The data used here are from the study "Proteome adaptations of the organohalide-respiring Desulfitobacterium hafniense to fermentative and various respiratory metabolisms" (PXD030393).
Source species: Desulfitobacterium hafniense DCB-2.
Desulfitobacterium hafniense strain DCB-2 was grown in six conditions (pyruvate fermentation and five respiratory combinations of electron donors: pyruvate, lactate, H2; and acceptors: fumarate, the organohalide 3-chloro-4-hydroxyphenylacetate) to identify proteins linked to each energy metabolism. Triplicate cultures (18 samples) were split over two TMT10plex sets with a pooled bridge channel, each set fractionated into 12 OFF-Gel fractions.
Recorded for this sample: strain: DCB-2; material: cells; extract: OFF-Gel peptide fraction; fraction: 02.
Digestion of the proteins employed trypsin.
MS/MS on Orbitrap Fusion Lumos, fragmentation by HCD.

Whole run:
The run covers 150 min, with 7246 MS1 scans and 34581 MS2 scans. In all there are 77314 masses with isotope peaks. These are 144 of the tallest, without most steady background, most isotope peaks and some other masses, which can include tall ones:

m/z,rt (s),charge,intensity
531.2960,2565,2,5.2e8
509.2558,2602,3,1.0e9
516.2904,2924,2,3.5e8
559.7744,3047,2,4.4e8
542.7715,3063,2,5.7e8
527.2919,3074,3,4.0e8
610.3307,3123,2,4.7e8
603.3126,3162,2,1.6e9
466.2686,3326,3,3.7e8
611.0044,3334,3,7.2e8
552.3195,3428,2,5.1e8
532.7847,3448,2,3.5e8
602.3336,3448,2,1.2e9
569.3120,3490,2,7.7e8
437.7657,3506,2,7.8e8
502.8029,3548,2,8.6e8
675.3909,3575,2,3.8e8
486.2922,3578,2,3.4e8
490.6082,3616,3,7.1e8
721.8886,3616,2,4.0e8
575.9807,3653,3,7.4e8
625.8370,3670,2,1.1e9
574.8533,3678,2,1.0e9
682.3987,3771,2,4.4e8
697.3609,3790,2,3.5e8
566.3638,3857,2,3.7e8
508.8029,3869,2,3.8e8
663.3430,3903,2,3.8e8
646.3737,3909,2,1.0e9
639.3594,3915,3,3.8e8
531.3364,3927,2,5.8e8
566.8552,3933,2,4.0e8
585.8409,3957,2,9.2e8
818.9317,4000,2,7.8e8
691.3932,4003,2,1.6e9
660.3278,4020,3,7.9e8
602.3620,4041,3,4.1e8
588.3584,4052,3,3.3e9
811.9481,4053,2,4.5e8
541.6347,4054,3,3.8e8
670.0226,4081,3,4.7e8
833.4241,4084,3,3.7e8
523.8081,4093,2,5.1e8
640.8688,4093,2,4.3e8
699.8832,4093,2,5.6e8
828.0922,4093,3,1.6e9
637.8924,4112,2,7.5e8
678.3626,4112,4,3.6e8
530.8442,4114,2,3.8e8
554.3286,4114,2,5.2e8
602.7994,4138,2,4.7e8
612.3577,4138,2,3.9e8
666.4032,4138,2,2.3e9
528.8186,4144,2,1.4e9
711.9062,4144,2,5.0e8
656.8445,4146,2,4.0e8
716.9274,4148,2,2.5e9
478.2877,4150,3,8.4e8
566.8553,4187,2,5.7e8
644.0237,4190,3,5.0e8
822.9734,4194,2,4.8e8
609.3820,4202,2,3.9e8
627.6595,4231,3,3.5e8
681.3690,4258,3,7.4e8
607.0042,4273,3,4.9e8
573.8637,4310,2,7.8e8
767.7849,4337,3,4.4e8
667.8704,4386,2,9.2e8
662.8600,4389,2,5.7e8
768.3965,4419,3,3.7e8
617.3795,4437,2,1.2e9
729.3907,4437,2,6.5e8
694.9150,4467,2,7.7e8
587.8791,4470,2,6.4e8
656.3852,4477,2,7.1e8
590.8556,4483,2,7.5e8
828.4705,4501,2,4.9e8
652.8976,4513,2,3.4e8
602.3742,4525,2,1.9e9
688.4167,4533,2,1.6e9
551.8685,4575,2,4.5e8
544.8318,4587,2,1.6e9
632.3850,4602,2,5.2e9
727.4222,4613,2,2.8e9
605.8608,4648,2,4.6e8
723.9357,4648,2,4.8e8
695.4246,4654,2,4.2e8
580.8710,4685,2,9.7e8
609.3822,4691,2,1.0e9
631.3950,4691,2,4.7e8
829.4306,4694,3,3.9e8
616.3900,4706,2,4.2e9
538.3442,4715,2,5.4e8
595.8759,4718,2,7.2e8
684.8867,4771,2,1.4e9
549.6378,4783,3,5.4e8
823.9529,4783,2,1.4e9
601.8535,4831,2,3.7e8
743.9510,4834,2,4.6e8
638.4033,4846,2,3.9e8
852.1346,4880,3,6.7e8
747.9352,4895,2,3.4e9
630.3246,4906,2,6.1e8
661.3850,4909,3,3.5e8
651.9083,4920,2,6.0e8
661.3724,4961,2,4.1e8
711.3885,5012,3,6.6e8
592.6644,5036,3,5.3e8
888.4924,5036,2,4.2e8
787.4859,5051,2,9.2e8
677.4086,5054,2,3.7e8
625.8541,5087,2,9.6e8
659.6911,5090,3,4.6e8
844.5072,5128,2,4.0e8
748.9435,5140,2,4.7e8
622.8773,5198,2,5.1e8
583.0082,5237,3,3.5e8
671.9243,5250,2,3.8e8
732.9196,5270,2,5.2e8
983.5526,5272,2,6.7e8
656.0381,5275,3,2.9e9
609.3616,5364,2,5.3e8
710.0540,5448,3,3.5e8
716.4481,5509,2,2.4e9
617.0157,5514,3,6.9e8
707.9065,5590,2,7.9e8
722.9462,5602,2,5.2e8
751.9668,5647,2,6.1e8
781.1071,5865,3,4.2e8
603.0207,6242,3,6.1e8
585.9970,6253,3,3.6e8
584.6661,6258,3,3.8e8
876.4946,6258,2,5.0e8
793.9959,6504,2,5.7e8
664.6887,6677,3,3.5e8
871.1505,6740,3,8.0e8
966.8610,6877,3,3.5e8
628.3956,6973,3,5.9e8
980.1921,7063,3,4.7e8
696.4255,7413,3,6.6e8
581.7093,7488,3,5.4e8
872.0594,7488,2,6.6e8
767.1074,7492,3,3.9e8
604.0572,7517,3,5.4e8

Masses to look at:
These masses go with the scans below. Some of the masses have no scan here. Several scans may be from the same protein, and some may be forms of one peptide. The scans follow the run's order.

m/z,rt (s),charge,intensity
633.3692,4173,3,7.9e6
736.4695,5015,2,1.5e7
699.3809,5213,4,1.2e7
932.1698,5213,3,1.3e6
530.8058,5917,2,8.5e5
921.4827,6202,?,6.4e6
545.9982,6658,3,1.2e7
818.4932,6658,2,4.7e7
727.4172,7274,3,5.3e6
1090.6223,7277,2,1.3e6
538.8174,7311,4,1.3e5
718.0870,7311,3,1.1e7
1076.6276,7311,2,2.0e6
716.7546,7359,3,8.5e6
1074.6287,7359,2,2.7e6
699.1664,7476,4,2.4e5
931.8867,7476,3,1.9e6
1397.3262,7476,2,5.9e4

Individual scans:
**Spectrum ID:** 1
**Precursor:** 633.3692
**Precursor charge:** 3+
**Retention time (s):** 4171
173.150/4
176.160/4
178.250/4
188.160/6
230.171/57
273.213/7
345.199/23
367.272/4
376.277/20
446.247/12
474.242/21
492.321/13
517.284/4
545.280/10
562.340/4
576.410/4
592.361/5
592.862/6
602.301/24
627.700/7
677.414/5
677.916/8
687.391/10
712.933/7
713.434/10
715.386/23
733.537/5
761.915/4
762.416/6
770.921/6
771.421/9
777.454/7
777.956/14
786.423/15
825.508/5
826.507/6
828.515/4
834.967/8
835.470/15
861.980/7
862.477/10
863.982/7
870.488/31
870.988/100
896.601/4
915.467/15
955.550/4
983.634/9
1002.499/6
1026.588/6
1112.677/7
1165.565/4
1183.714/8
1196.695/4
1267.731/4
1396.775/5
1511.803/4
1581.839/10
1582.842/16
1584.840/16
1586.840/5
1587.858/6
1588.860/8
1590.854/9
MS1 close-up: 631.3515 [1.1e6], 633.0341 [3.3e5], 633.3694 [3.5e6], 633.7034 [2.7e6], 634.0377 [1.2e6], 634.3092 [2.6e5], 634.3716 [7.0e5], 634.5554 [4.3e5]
Fragment ions: y1 +K(tmt) at 376.28, y2 +K(tmt) at 733.54, y2²⁺ at 367.27, y3 +Y at 896.60, y4 +S at 983.63, y4²⁺ at 492.32, y5 +E at 1112.68, y6 +A at 1183.71, y6²⁺ at 592.36, y8²⁺ +GL at 677.41, y9²⁺ +A at 712.93, y10²⁺ +E at 777.45, b1 +(tmt)-D at 345.20, b2 +E at 474.24, b3 +A at 545.28, b4 +G at 602.30, b5 +L at 715.39, b6 +A at 786.42, b7 +E at 915.47, b8 +S at 1002.50, b9 +Y at 1165.57, b10²⁺ +K(tmt) at 761.92, a2 at 446.25, a3 at 517.28, a5 at 687.39, prec-NH3³⁺ at 627.70, tag ion at 230.17, y6²⁺ iso1 at 592.86, y8²⁺ iso1 at 677.92, y9²⁺ iso1 at 713.43, b10²⁺ iso1 at 762.42
Proposed peptide: (tmt)-DEAGLAESYK(tmt)K(tmt), 99%

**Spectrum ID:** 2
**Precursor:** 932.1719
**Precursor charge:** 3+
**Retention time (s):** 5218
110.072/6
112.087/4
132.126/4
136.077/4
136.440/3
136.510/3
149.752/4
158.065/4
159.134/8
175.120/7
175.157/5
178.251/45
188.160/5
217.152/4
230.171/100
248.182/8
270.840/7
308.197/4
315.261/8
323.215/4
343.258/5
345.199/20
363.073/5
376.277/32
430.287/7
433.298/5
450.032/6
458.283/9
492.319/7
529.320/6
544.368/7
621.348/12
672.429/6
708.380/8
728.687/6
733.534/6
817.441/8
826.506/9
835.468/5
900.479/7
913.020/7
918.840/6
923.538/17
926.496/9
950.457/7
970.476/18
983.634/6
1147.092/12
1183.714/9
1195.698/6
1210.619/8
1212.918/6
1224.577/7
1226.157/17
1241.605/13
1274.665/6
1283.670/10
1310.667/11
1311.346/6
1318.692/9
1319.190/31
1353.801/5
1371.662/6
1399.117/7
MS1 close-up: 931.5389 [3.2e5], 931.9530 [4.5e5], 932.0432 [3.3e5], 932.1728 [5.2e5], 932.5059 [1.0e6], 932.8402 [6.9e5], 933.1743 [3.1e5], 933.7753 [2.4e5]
Compared with scan 1, the neutral mass is about 896.41 Da heavier. Recurring here: scan 1's b1, y1, y2, y4, y4²⁺ and y6.
Fragment ions: y1 +K(tmt) at 376.28, y2 +K(tmt) at 733.53, y4 +SY at 983.63, y4²⁺ at 492.32, y6 +AE at 1183.71, y12²⁺ at 913.02, y17³⁺ at 817.44, b1 +(tmt)-D at 345.20, b2 +L at 458.28, b3 +Y at 621.35, b4 +S at 708.38, b6 +FD at 970.48, b8 +RD at 1241.61, b8-NH3 at 1224.58, a2 at 430.29, prec-NH3³⁺ at 926.50, imm. R-NH3 at 112.09, imm. Y at 136.08, tag ion at 230.17
Proposed peptide: (tmt)-DLYSFDRDEAGLAESYK(tmt)K(tmt), 99%

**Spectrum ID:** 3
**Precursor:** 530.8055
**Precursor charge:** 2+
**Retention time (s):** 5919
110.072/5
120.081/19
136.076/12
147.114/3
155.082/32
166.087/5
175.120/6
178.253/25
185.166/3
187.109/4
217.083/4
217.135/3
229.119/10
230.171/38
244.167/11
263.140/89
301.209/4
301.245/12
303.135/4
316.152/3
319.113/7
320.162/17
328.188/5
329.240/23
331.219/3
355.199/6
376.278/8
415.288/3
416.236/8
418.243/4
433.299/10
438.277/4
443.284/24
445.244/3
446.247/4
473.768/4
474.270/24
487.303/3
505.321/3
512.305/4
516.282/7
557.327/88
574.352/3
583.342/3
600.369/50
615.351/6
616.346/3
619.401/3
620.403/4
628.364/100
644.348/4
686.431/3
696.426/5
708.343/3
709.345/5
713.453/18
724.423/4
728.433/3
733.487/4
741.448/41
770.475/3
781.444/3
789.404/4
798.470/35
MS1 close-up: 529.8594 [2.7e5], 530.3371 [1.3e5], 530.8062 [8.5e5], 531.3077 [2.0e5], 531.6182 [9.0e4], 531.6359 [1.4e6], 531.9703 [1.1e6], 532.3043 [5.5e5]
Fragment ions: y1 +F at 166.09, y2 +P at 263.14, y3 +G at 320.16, b1 +(tmt)-V at 329.24, b2 +N at 443.28, b3 +N at 557.33, b4 +A at 628.36, b5 +L at 741.45, b6 +G at 798.47, b5-NH3 at 724.42, b6-NH3 at 781.44, a1 at 301.25, a2 at 415.29, a4 at 600.37, a5 at 713.45, a6 at 770.48, int(GP) at 155.08, imm. F at 120.08, tag ion at 230.17
Proposed peptide: (tmt)-VNNALGPF, 99%

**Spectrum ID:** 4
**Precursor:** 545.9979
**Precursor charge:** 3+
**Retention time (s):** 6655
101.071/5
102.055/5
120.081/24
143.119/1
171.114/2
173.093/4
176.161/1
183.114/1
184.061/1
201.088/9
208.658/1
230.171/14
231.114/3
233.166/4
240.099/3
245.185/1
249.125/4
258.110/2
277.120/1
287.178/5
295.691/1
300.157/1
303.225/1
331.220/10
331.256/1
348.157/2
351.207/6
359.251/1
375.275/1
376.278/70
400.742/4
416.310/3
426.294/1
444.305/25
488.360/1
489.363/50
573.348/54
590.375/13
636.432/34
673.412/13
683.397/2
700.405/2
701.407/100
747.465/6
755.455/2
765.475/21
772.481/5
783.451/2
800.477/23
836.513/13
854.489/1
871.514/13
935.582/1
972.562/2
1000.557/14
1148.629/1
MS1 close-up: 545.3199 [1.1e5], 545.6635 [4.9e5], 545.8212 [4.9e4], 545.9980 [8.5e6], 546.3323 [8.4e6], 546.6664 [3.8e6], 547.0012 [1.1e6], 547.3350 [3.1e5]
Fragment ions: y1 +K(tmt) at 376.28, y2 +L at 489.36, y2²⁺ at 245.19, y3 +F at 636.43, y4 +E at 765.48, y5 +A at 836.51, y6 +V at 935.58, b1 +(tmt)-T at 331.22, b2 +I at 444.31, b3 +E at 573.35, b4 +Q at 701.41, b5 +V at 800.48, b6 +A at 871.51, b7 +E at 1000.56, y1-NH3 at 359.25, y4-H2O at 747.47, b2-H2O at 426.29, b4-H2O at 683.40, b5-NH3 at 783.45, b6-NH3 at 854.49, a1 at 303.23, a2 at 416.31, a4 at 673.41, a5 at 772.48, a7 at 972.56, int(VA-CO) at 143.12, int(VA) at 171.11, int(AE-CO) at 173.09, int(AE) at 201.09, int(EQ-H2O) at 240.10, int(EF-CO) at 249.13, int(EQ) at 258.11, int(EF) at 277.12, int(VAE) at 300.16, int(AEF) at 348.16, imm. Q at 101.07, imm. E at 102.06, imm. F at 120.08, tag ion at 230.17
Proposed peptide: (tmt)-TIEQVAEFLK(tmt), 99%

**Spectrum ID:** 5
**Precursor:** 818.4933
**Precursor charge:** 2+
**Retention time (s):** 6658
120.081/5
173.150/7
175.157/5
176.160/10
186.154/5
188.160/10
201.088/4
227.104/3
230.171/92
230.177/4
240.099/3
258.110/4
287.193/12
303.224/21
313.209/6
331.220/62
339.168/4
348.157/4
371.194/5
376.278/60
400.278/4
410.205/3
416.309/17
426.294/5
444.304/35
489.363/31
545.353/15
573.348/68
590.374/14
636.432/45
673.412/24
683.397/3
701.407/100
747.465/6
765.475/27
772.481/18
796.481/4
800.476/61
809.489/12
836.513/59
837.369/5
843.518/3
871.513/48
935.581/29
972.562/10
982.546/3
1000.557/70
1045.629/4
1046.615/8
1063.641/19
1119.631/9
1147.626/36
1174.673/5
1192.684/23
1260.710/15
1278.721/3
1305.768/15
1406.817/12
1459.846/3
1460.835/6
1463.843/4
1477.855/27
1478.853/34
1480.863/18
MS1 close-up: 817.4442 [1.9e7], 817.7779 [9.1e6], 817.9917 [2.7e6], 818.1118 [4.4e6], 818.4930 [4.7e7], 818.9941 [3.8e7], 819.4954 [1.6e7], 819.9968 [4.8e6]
The same neutral mass as scan 4, at another charge and at about the same time. The peaks in common include that scan's b6, b7, y1, y2, y3, y4, y5 and y6.
Fragment ions: y1 +K(tmt) at 376.28, y2 +L at 489.36, y3 +F at 636.43, y4 +E at 765.48, y5 +A at 836.51, y6 +V at 935.58, y7 +Q at 1063.64, y8 +E at 1192.68, y9 +I at 1305.77, b1 +(tmt)-T at 331.22, b2 +I at 444.30, b3 +E at 573.35, b4 +Q at 701.41, b5 +V at 800.48, b6 +A at 871.51, b7 +E at 1000.56, b8 +F at 1147.63, b9 +L at 1260.71, y4-H2O at 747.47, y7-H2O at 1045.63, y7-NH3 at 1046.62, y8-H2O at 1174.67, b2-H2O at 426.29, b4-H2O at 683.40, b7-H2O at 982.55, a1 at 303.22, a2 at 416.31, a3 at 545.35, a4 at 673.41, a5 at 772.48, a6 at 843.52, a7 at 972.56, a8 at 1119.63, prec-H2O²⁺ at 809.49, int(AE) at 201.09, int(EQ-H2O) at 240.10, int(EQ) at 258.11, int(AEF) at 348.16, int(IEQ) at 371.19, imm. F at 120.08, tag ion at 230.17
Proposed peptide: (tmt)-TIEQVAEFLK(tmt), 99%

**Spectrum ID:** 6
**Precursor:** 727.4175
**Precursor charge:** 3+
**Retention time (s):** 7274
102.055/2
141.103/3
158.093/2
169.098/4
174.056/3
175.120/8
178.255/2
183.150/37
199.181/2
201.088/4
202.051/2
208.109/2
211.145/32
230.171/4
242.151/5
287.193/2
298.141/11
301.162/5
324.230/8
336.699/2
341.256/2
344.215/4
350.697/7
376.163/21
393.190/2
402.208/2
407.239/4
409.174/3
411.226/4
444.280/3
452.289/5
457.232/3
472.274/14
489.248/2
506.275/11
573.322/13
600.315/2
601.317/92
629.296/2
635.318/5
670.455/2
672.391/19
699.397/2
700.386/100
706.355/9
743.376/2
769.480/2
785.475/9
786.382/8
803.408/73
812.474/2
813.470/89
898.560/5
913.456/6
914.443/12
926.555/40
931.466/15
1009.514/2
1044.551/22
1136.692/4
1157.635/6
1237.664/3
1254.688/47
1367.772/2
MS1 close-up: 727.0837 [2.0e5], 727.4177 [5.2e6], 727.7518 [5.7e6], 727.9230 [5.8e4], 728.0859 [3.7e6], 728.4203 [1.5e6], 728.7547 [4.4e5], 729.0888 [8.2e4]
Fragment ions: y1 +R at 175.12, y2 +W(diox) at 393.19, y3 +L at 506.28, y4 +E at 635.32, y5 +A at 706.36, y6 +P at 803.41, y6²⁺ at 402.21, y7 +Q at 931.47, y8 +I at 1044.55, y9 +I at 1157.64, y10 +P at 1254.69, y11 +L at 1367.77, b1 +(tmt)-G at 287.19, b2 +G at 344.22, b3 +Q at 472.27, b4 +E at 601.32, b5 +V at 700.39, b6 +L at 813.47, b7 +L at 926.56, b9 +PI at 1136.69, y1-NH3 at 158.09, y2-NH3 at 376.16, y3-NH3 at 489.25, y6-NH3 at 786.38, y7-H2O at 913.46, y7-NH3 at 914.44, y7-H2O²⁺ at 457.23, y10-NH3 at 1237.66, a3 at 444.28, a4 at 573.32, a5 at 672.39, a6 at 785.48, a7 at 898.56, int(PA-CO) at 141.10, int(PA) at 169.10, int(LP-CO) at 183.15, int(AE) at 201.09, int(LP) at 211.15, int(IQ) at 242.15, int(PAE) at 298.14, int(LLP) at 324.23, int(PAEL) at 411.23, int(PIIQ) at 452.29, int(PAELW(diox)) at 629.30, imm. E at 102.06, tag ion at 230.17
Proposed peptide: (tmt)-GGQEVLLPIIQPAELW(diox)R, 90%

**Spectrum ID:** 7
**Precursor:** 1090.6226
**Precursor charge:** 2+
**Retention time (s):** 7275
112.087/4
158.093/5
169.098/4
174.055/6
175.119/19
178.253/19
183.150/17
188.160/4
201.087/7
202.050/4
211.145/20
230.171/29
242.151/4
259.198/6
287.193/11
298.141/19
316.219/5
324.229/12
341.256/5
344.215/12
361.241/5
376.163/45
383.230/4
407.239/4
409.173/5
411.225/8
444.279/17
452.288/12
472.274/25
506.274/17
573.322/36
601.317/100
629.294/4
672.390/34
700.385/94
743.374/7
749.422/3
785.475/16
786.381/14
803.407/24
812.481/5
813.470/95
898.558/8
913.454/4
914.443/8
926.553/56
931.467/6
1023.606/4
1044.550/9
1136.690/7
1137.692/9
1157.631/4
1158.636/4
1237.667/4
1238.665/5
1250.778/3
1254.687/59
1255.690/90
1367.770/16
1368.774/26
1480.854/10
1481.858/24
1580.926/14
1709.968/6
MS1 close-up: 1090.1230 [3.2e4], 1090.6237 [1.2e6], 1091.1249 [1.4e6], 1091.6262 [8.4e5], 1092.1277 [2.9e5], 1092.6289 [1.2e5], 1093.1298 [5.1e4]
Same neutral mass as scan 6, at another charge and at about the same time. Shared peaks include scan 6's y1, y3, y6, y7, y8, y9, y10 and y11.
Fragment ions: y1 +R at 175.12, y3 +LW(diox) at 506.27, y6 +PAE at 803.41, y7 +Q at 931.47, y8 +I at 1044.55, y9 +I at 1157.63, y10 +P at 1254.69, y11 +L at 1367.77, y12 +L at 1480.85, b1 +(tmt)-G at 287.19, b2 +G at 344.22, b3 +Q at 472.27, b4 +E at 601.32, b5 +V at 700.39, b6 +L at 813.47, b7 +L at 926.55, b8 +P at 1023.61, b9 +I at 1136.69, y1-NH3 at 158.09, y2-NH3 at 376.16, y6-NH3 at 786.38, y7-H2O at 913.45, y7-NH3 at 914.44, y10-NH3 at 1237.67, a1 at 259.20, a2 at 316.22, a3 at 444.28, a4 at 573.32, a5 at 672.39, a6 at 785.48, a7 at 898.56, int(PA) at 169.10, int(LP-CO) at 183.15, int(AE) at 201.09, int(LP) at 211.15, int(IQ) at 242.15, int(PAE) at 298.14, int(LLP) at 324.23, int(PAEL) at 411.23, int(PIIQ) at 452.29, int(PAELW(diox)) at 629.29, imm. R-NH3 at 112.09, tag ion at 230.17, b9 iso1 at 1137.69, y9 iso1 at 1158.64, y10-NH3 iso1 at 1238.67, y10 iso1 at 1255.69, y11 iso1 at 1368.77
Proposed peptide: (tmt)-GGQEVLLPIIQPAELW(diox)R, 90%

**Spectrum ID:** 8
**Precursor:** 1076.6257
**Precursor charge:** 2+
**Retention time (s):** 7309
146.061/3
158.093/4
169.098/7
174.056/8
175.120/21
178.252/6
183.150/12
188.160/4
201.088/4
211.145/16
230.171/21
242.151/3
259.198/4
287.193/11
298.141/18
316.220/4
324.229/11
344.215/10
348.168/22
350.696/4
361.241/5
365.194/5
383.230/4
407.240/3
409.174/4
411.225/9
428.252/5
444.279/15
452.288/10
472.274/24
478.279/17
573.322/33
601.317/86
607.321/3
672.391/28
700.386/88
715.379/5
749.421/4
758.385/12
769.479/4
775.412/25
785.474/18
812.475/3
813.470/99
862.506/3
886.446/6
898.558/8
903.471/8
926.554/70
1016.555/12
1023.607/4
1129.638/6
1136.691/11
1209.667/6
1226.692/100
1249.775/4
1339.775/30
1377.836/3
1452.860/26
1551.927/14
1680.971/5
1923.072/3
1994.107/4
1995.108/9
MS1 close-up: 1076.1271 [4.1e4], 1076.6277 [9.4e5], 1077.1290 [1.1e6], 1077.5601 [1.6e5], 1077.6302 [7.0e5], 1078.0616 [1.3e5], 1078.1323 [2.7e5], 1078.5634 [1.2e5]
Compared with scan 7, this peptide measures about 27.99 Da lighter. The peaks in common include scan 7's b3, b4, b5, b6, b7, b8, b9 and y1. Moved by the same mass: scan 7's y3 to 478.28, y6 to 775.41, y7 to 903.47, y8 to 1016.56, y9 to 1129.64.
Fragment ions: y1 +R at 175.12, y2 +W(kyn) at 365.19, y3 +L at 478.28, y4 +E at 607.32, y6 +PA at 775.41, y7 +Q at 903.47, y8 +I at 1016.56, y9 +I at 1129.64, y10 +P at 1226.69, y11 +L at 1339.78, y12 +L at 1452.86, y13 +V at 1551.93, y14 +E at 1680.97, b1 +(tmt)-G at 287.19, b2 +G at 344.22, b3 +Q at 472.27, b4 +E at 601.32, b5 +V at 700.39, b6 +L at 813.47, b7 +L at 926.55, b8 +P at 1023.61, b9 +I at 1136.69, b10 +I at 1249.78, b11 +Q at 1377.84, y1-NH3 at 158.09, y2-NH3 at 348.17, y6-NH3 at 758.39, y7-NH3 at 886.45, y10-NH3 at 1209.67, a1 at 259.20, a2 at 316.22, a3 at 444.28, a4 at 573.32, a5 at 672.39, a6 at 785.47, a7 at 898.56, int(PA) at 169.10, int(LP-CO) at 183.15, int(AE) at 201.09, int(LP) at 211.15, int(IQ) at 242.15, int(PAE) at 298.14, int(LLP) at 324.23, int(PAEL) at 411.23, int(PIIQ) at 452.29, tag ion at 230.17
Proposed peptide: (tmt)-GGQEVLLPIIQPAELW(kyn)R, 90%

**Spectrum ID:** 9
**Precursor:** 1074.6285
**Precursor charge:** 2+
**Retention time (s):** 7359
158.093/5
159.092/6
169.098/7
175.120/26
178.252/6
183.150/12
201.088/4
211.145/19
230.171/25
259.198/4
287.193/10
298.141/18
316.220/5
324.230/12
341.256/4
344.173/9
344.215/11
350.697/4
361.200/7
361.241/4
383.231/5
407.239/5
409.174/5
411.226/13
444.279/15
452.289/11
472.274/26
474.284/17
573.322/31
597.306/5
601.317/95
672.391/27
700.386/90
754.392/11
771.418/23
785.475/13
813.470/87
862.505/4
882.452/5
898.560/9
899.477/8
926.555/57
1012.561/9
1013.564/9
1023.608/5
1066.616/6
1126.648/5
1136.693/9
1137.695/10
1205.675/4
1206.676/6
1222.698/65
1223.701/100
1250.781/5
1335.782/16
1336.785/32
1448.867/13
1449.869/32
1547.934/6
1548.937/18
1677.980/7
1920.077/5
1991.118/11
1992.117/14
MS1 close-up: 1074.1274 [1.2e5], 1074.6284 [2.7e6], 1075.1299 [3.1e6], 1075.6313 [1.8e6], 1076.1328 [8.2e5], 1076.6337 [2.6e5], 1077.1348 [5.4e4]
Against scan 8, the neutral mass is about 3.99 Da lighter. Recurring here: scan 8's b3, b4, b5, b6, b7, b8, b9 and y1. Shifted by that mass: scan 8's y2 to 361.20, y3 to 474.28, y6 to 771.42, y7 to 899.48, y8 to 1012.56.
Fragment ions: y1 +R at 175.12, y2 +W at 361.20, y3 +L at 474.28, y6 +PAE at 771.42, y7 +Q at 899.48, y8 +I at 1012.56, y10 +PI at 1222.70, y11 +L at 1335.78, y12 +L at 1448.87, y13 +V at 1547.93, b1 +(tmt)-G at 287.19, b2 +G at 344.22, b3 +Q at 472.27, b4 +E at 601.32, b5 +V at 700.39, b6 +L at 813.47, b7 +L at 926.56, b8 +P at 1023.61, b9 +I at 1136.69, y1-NH3 at 158.09, y2-NH3 at 344.17, y6-NH3 at 754.39, y7-NH3 at 882.45, y10-NH3 at 1205.68, a1 at 259.20, a2 at 316.22, a3 at 444.28, a4 at 573.32, a5 at 672.39, a6 at 785.48, a7 at 898.56, int(PA) at 169.10, int(LP-CO) at 183.15, int(AE) at 201.09, int(LP) at 211.15, int(PAE) at 298.14, int(LLP) at 324.23, int(PAEL) at 411.23, int(PIIQ) at 452.29, int(PAELW) at 597.31, imm. W at 159.09, tag ion at 230.17, y8 iso1 at 1013.56, b9 iso1 at 1137.70, y10-NH3 iso1 at 1206.68
Proposed peptide: (tmt)-GGQEVLLPIIQPAELWR, 99%

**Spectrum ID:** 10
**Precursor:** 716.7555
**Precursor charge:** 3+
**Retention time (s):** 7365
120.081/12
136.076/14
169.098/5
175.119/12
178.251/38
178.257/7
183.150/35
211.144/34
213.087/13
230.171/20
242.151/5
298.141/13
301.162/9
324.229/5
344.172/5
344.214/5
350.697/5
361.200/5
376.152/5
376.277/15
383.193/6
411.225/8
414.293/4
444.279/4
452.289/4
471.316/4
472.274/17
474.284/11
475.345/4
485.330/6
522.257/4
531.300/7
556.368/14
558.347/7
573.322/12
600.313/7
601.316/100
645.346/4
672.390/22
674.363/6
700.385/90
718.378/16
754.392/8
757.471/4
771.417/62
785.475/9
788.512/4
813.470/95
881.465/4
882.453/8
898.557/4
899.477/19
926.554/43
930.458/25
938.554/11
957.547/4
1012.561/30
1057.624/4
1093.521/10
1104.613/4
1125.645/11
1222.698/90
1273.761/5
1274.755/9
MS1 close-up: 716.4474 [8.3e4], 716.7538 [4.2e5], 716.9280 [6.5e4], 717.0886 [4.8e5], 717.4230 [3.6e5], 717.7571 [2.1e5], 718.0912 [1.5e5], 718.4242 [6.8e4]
The same neutral mass as scan 9, in a different charge state and at about the same time. Recurring here: scan 9's b7, y1, y2, y3, y6, y7, y8 and y10.
Fragment ions: y1 +R at 175.12, y2 +W at 361.20, y3 +L at 474.28, y5 +AE at 674.36, y6 +P at 771.42, y7 +Q at 899.48, y8 +I at 1012.56, y9 +I at 1125.65, y10 +P at 1222.70, b2 +(tmt)-GG at 344.21, b3 +Q at 472.27, b4 +E at 601.32, b5 +V at 700.39, b6 +L at 813.47, b7 +L at 926.55, y2-NH3 at 344.17, y6-NH3 at 754.39, y7-H2O at 881.47, y7-NH3 at 882.45, a3 at 444.28, a4 at 573.32, a5 at 672.39, a6 at 785.48, a7 at 898.56, int(PA) at 169.10, int(LP-CO) at 183.15, int(LP) at 211.14, int(IQ) at 242.15, int(PAE) at 298.14, int(LLP) at 324.23, int(PAEL) at 411.23, int(PIIQ) at 452.29, tag ion at 230.17
Proposed peptide: (tmt)-GGQEVLLPIIQPAELWR, 99%

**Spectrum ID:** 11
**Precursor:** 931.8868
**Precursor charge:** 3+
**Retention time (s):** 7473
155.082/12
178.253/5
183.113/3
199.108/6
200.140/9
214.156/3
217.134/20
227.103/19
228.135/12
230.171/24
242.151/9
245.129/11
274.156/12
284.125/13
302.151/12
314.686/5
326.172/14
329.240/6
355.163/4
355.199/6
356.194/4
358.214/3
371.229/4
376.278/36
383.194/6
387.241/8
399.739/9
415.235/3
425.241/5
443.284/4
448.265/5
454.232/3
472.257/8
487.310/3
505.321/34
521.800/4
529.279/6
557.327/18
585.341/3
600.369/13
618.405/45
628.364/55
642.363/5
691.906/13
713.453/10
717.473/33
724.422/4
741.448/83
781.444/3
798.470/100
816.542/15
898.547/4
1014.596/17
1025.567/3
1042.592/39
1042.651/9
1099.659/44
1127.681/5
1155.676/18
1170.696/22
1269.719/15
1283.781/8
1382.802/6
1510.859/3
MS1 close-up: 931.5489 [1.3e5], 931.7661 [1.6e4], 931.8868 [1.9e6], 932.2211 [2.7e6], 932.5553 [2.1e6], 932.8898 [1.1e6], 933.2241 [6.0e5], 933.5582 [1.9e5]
Relative to scan 3, the neutral mass is about 1733.04 Da heavier. Recurring here: that scan's b1, b2, b3, b4, b5 and b6.
Fragment ions: y1 +K(tmt) at 376.28, y2 +E at 505.32, y3 +L at 618.41, y4 +V at 717.47, y5 +V at 816.54, y8 +GPE at 1099.66, y9 +A at 1170.70, y10 +L at 1283.78, b1 +(tmt)-V at 329.24, b2 +N at 443.28, b3 +N at 557.33, b4 +A at 628.36, b5 +L at 741.45, b6 +G at 798.47, b8 +PF at 1042.59, b9 +I at 1155.68, b10 +N at 1269.72, b11 +L at 1382.80, b12 +Q at 1510.86, y2-H2O at 487.31, b5-NH3 at 724.42, b6-NH3 at 781.44, b8-NH3 at 1025.57, a4 at 600.37, a5 at 713.45, a8 at 1014.60, a9 at 1127.68, int(GP) at 155.08, int(PE-CO) at 199.11, int(IN-CO) at 200.14, int(LQ-CO) at 214.16, int(PF-CO) at 217.13, int(PE) at 227.10, int(IN) at 228.14, int(LQ) at 242.15, int(PF) at 245.13, int(GPE) at 284.13, int(GPF) at 302.15, int(PEV) at 326.17, int(AGPE) at 355.16, int(NLQ) at 356.19, int(PFI) at 358.21, int(GPEV) at 383.19, int(LGPF) at 415.24, int(PEVV) at 425.24, int(PFIN) at 472.26, int(PFINL) at 585.34, tag ion at 230.17
Proposed peptide: (tmt)-VNNALGPFINLQLAGPEVVLEK(tmt), 99%

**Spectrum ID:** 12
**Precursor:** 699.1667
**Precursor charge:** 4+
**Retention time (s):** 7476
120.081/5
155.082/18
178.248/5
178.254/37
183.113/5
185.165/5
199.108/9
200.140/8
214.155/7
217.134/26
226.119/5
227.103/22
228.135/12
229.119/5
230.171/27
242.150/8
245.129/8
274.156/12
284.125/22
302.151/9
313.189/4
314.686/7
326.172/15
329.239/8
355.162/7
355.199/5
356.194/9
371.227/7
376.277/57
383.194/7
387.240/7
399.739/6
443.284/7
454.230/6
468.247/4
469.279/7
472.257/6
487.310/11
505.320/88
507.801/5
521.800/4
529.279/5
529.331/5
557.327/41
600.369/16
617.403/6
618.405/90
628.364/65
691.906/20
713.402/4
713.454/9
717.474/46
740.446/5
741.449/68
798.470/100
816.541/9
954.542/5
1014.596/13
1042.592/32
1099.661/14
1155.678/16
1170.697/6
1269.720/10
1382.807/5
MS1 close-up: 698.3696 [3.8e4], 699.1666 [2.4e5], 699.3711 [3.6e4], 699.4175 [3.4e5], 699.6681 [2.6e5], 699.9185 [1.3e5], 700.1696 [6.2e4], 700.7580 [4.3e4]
The same neutral mass as scan 11, in a different charge state and at about the same time. Shared peaks include that scan's b11, y1, y2, y3, y4, y5, y8 and y9.
Fragment ions: y1 +K(tmt) at 376.28, y2 +E at 505.32, y3 +L at 618.41, y4 +V at 717.47, y5 +V at 816.54, y8 +GPE at 1099.66, y9 +A at 1170.70, b1 +(tmt)-V at 329.24, b2 +N at 443.28, b3 +N at 557.33, b4 +A at 628.36, b5 +L at 741.45, b6 +G at 798.47, b8 +PF at 1042.59, b9 +I at 1155.68, b10 +N at 1269.72, b11 +L at 1382.81, y2-H2O at 487.31, a3 at 529.33, a4 at 600.37, a5 at 713.45, a8 at 1014.60, int(GP) at 155.08, int(PE-CO) at 199.11, int(IN-CO) at 200.14, int(LQ-CO) at 214.16, int(PF-CO) at 217.13, int(AGP) at 226.12, int(PE) at 227.10, int(IN) at 228.14, int(EV) at 229.12, int(LQ) at 242.15, int(PF) at 245.13, int(GPE) at 284.13, int(GPF) at 302.15, int(QLA) at 313.19, int(PEV) at 326.17, int(AGPE) at 355.16, int(NLQ) at 356.19, int(GPEV) at 383.19, int(INLQ) at 469.28, int(PFIN) at 472.26, int(PFINLQ) at 713.40, imm. F at 120.08, tag ion at 230.17
Proposed peptide: (tmt)-VNNALGPFINLQLAGPEVVLEK(tmt), 99%

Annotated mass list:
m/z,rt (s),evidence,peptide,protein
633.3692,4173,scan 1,(tmt)-DEAGLAESYK(tmt)K(tmt),proS
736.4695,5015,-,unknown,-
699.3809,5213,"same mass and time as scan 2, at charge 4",(tmt)-DLYSFDRDEAGLAESYK(tmt)K(tmt),proS
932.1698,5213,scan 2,(tmt)-DLYSFDRDEAGLAESYK(tmt)K(tmt),proS
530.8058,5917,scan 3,(tmt)-VNNALGPF,proS
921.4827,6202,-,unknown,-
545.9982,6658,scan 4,(tmt)-TIEQVAEFLK(tmt),proS
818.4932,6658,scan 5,(tmt)-TIEQVAEFLK(tmt),proS
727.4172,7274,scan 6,(tmt)-GGQEVLLPIIQPAELW(diox)R,proS
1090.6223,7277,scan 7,(tmt)-GGQEVLLPIIQPAELW(diox)R,proS
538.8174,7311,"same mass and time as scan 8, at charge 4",(tmt)-GGQEVLLPIIQPAELW(kyn)R,proS
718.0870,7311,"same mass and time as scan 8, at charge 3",(tmt)-GGQEVLLPIIQPAELW(kyn)R,proS
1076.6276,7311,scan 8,(tmt)-GGQEVLLPIIQPAELW(kyn)R,proS
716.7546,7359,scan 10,(tmt)-GGQEVLLPIIQPAELWR,proS
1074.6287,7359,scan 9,(tmt)-GGQEVLLPIIQPAELWR,proS
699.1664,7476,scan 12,(tmt)-VNNALGPFINLQLAGPEVVLEK(tmt),proS
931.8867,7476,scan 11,(tmt)-VNNALGPFINLQLAGPEVVLEK(tmt),proS
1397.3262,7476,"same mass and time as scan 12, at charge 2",(tmt)-VNNALGPFINLQLAGPEVVLEK(tmt),proS

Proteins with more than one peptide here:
- Scans 1, 2, 3, 4, 5, 6, 7, 8, 9, 10, 11 and 12: 6 peptides of Proline--tRNA ligase (proS, B8FR28). These scans cover residues 65-81, 159-176, 263-272 and 306-327 of its 575 residues.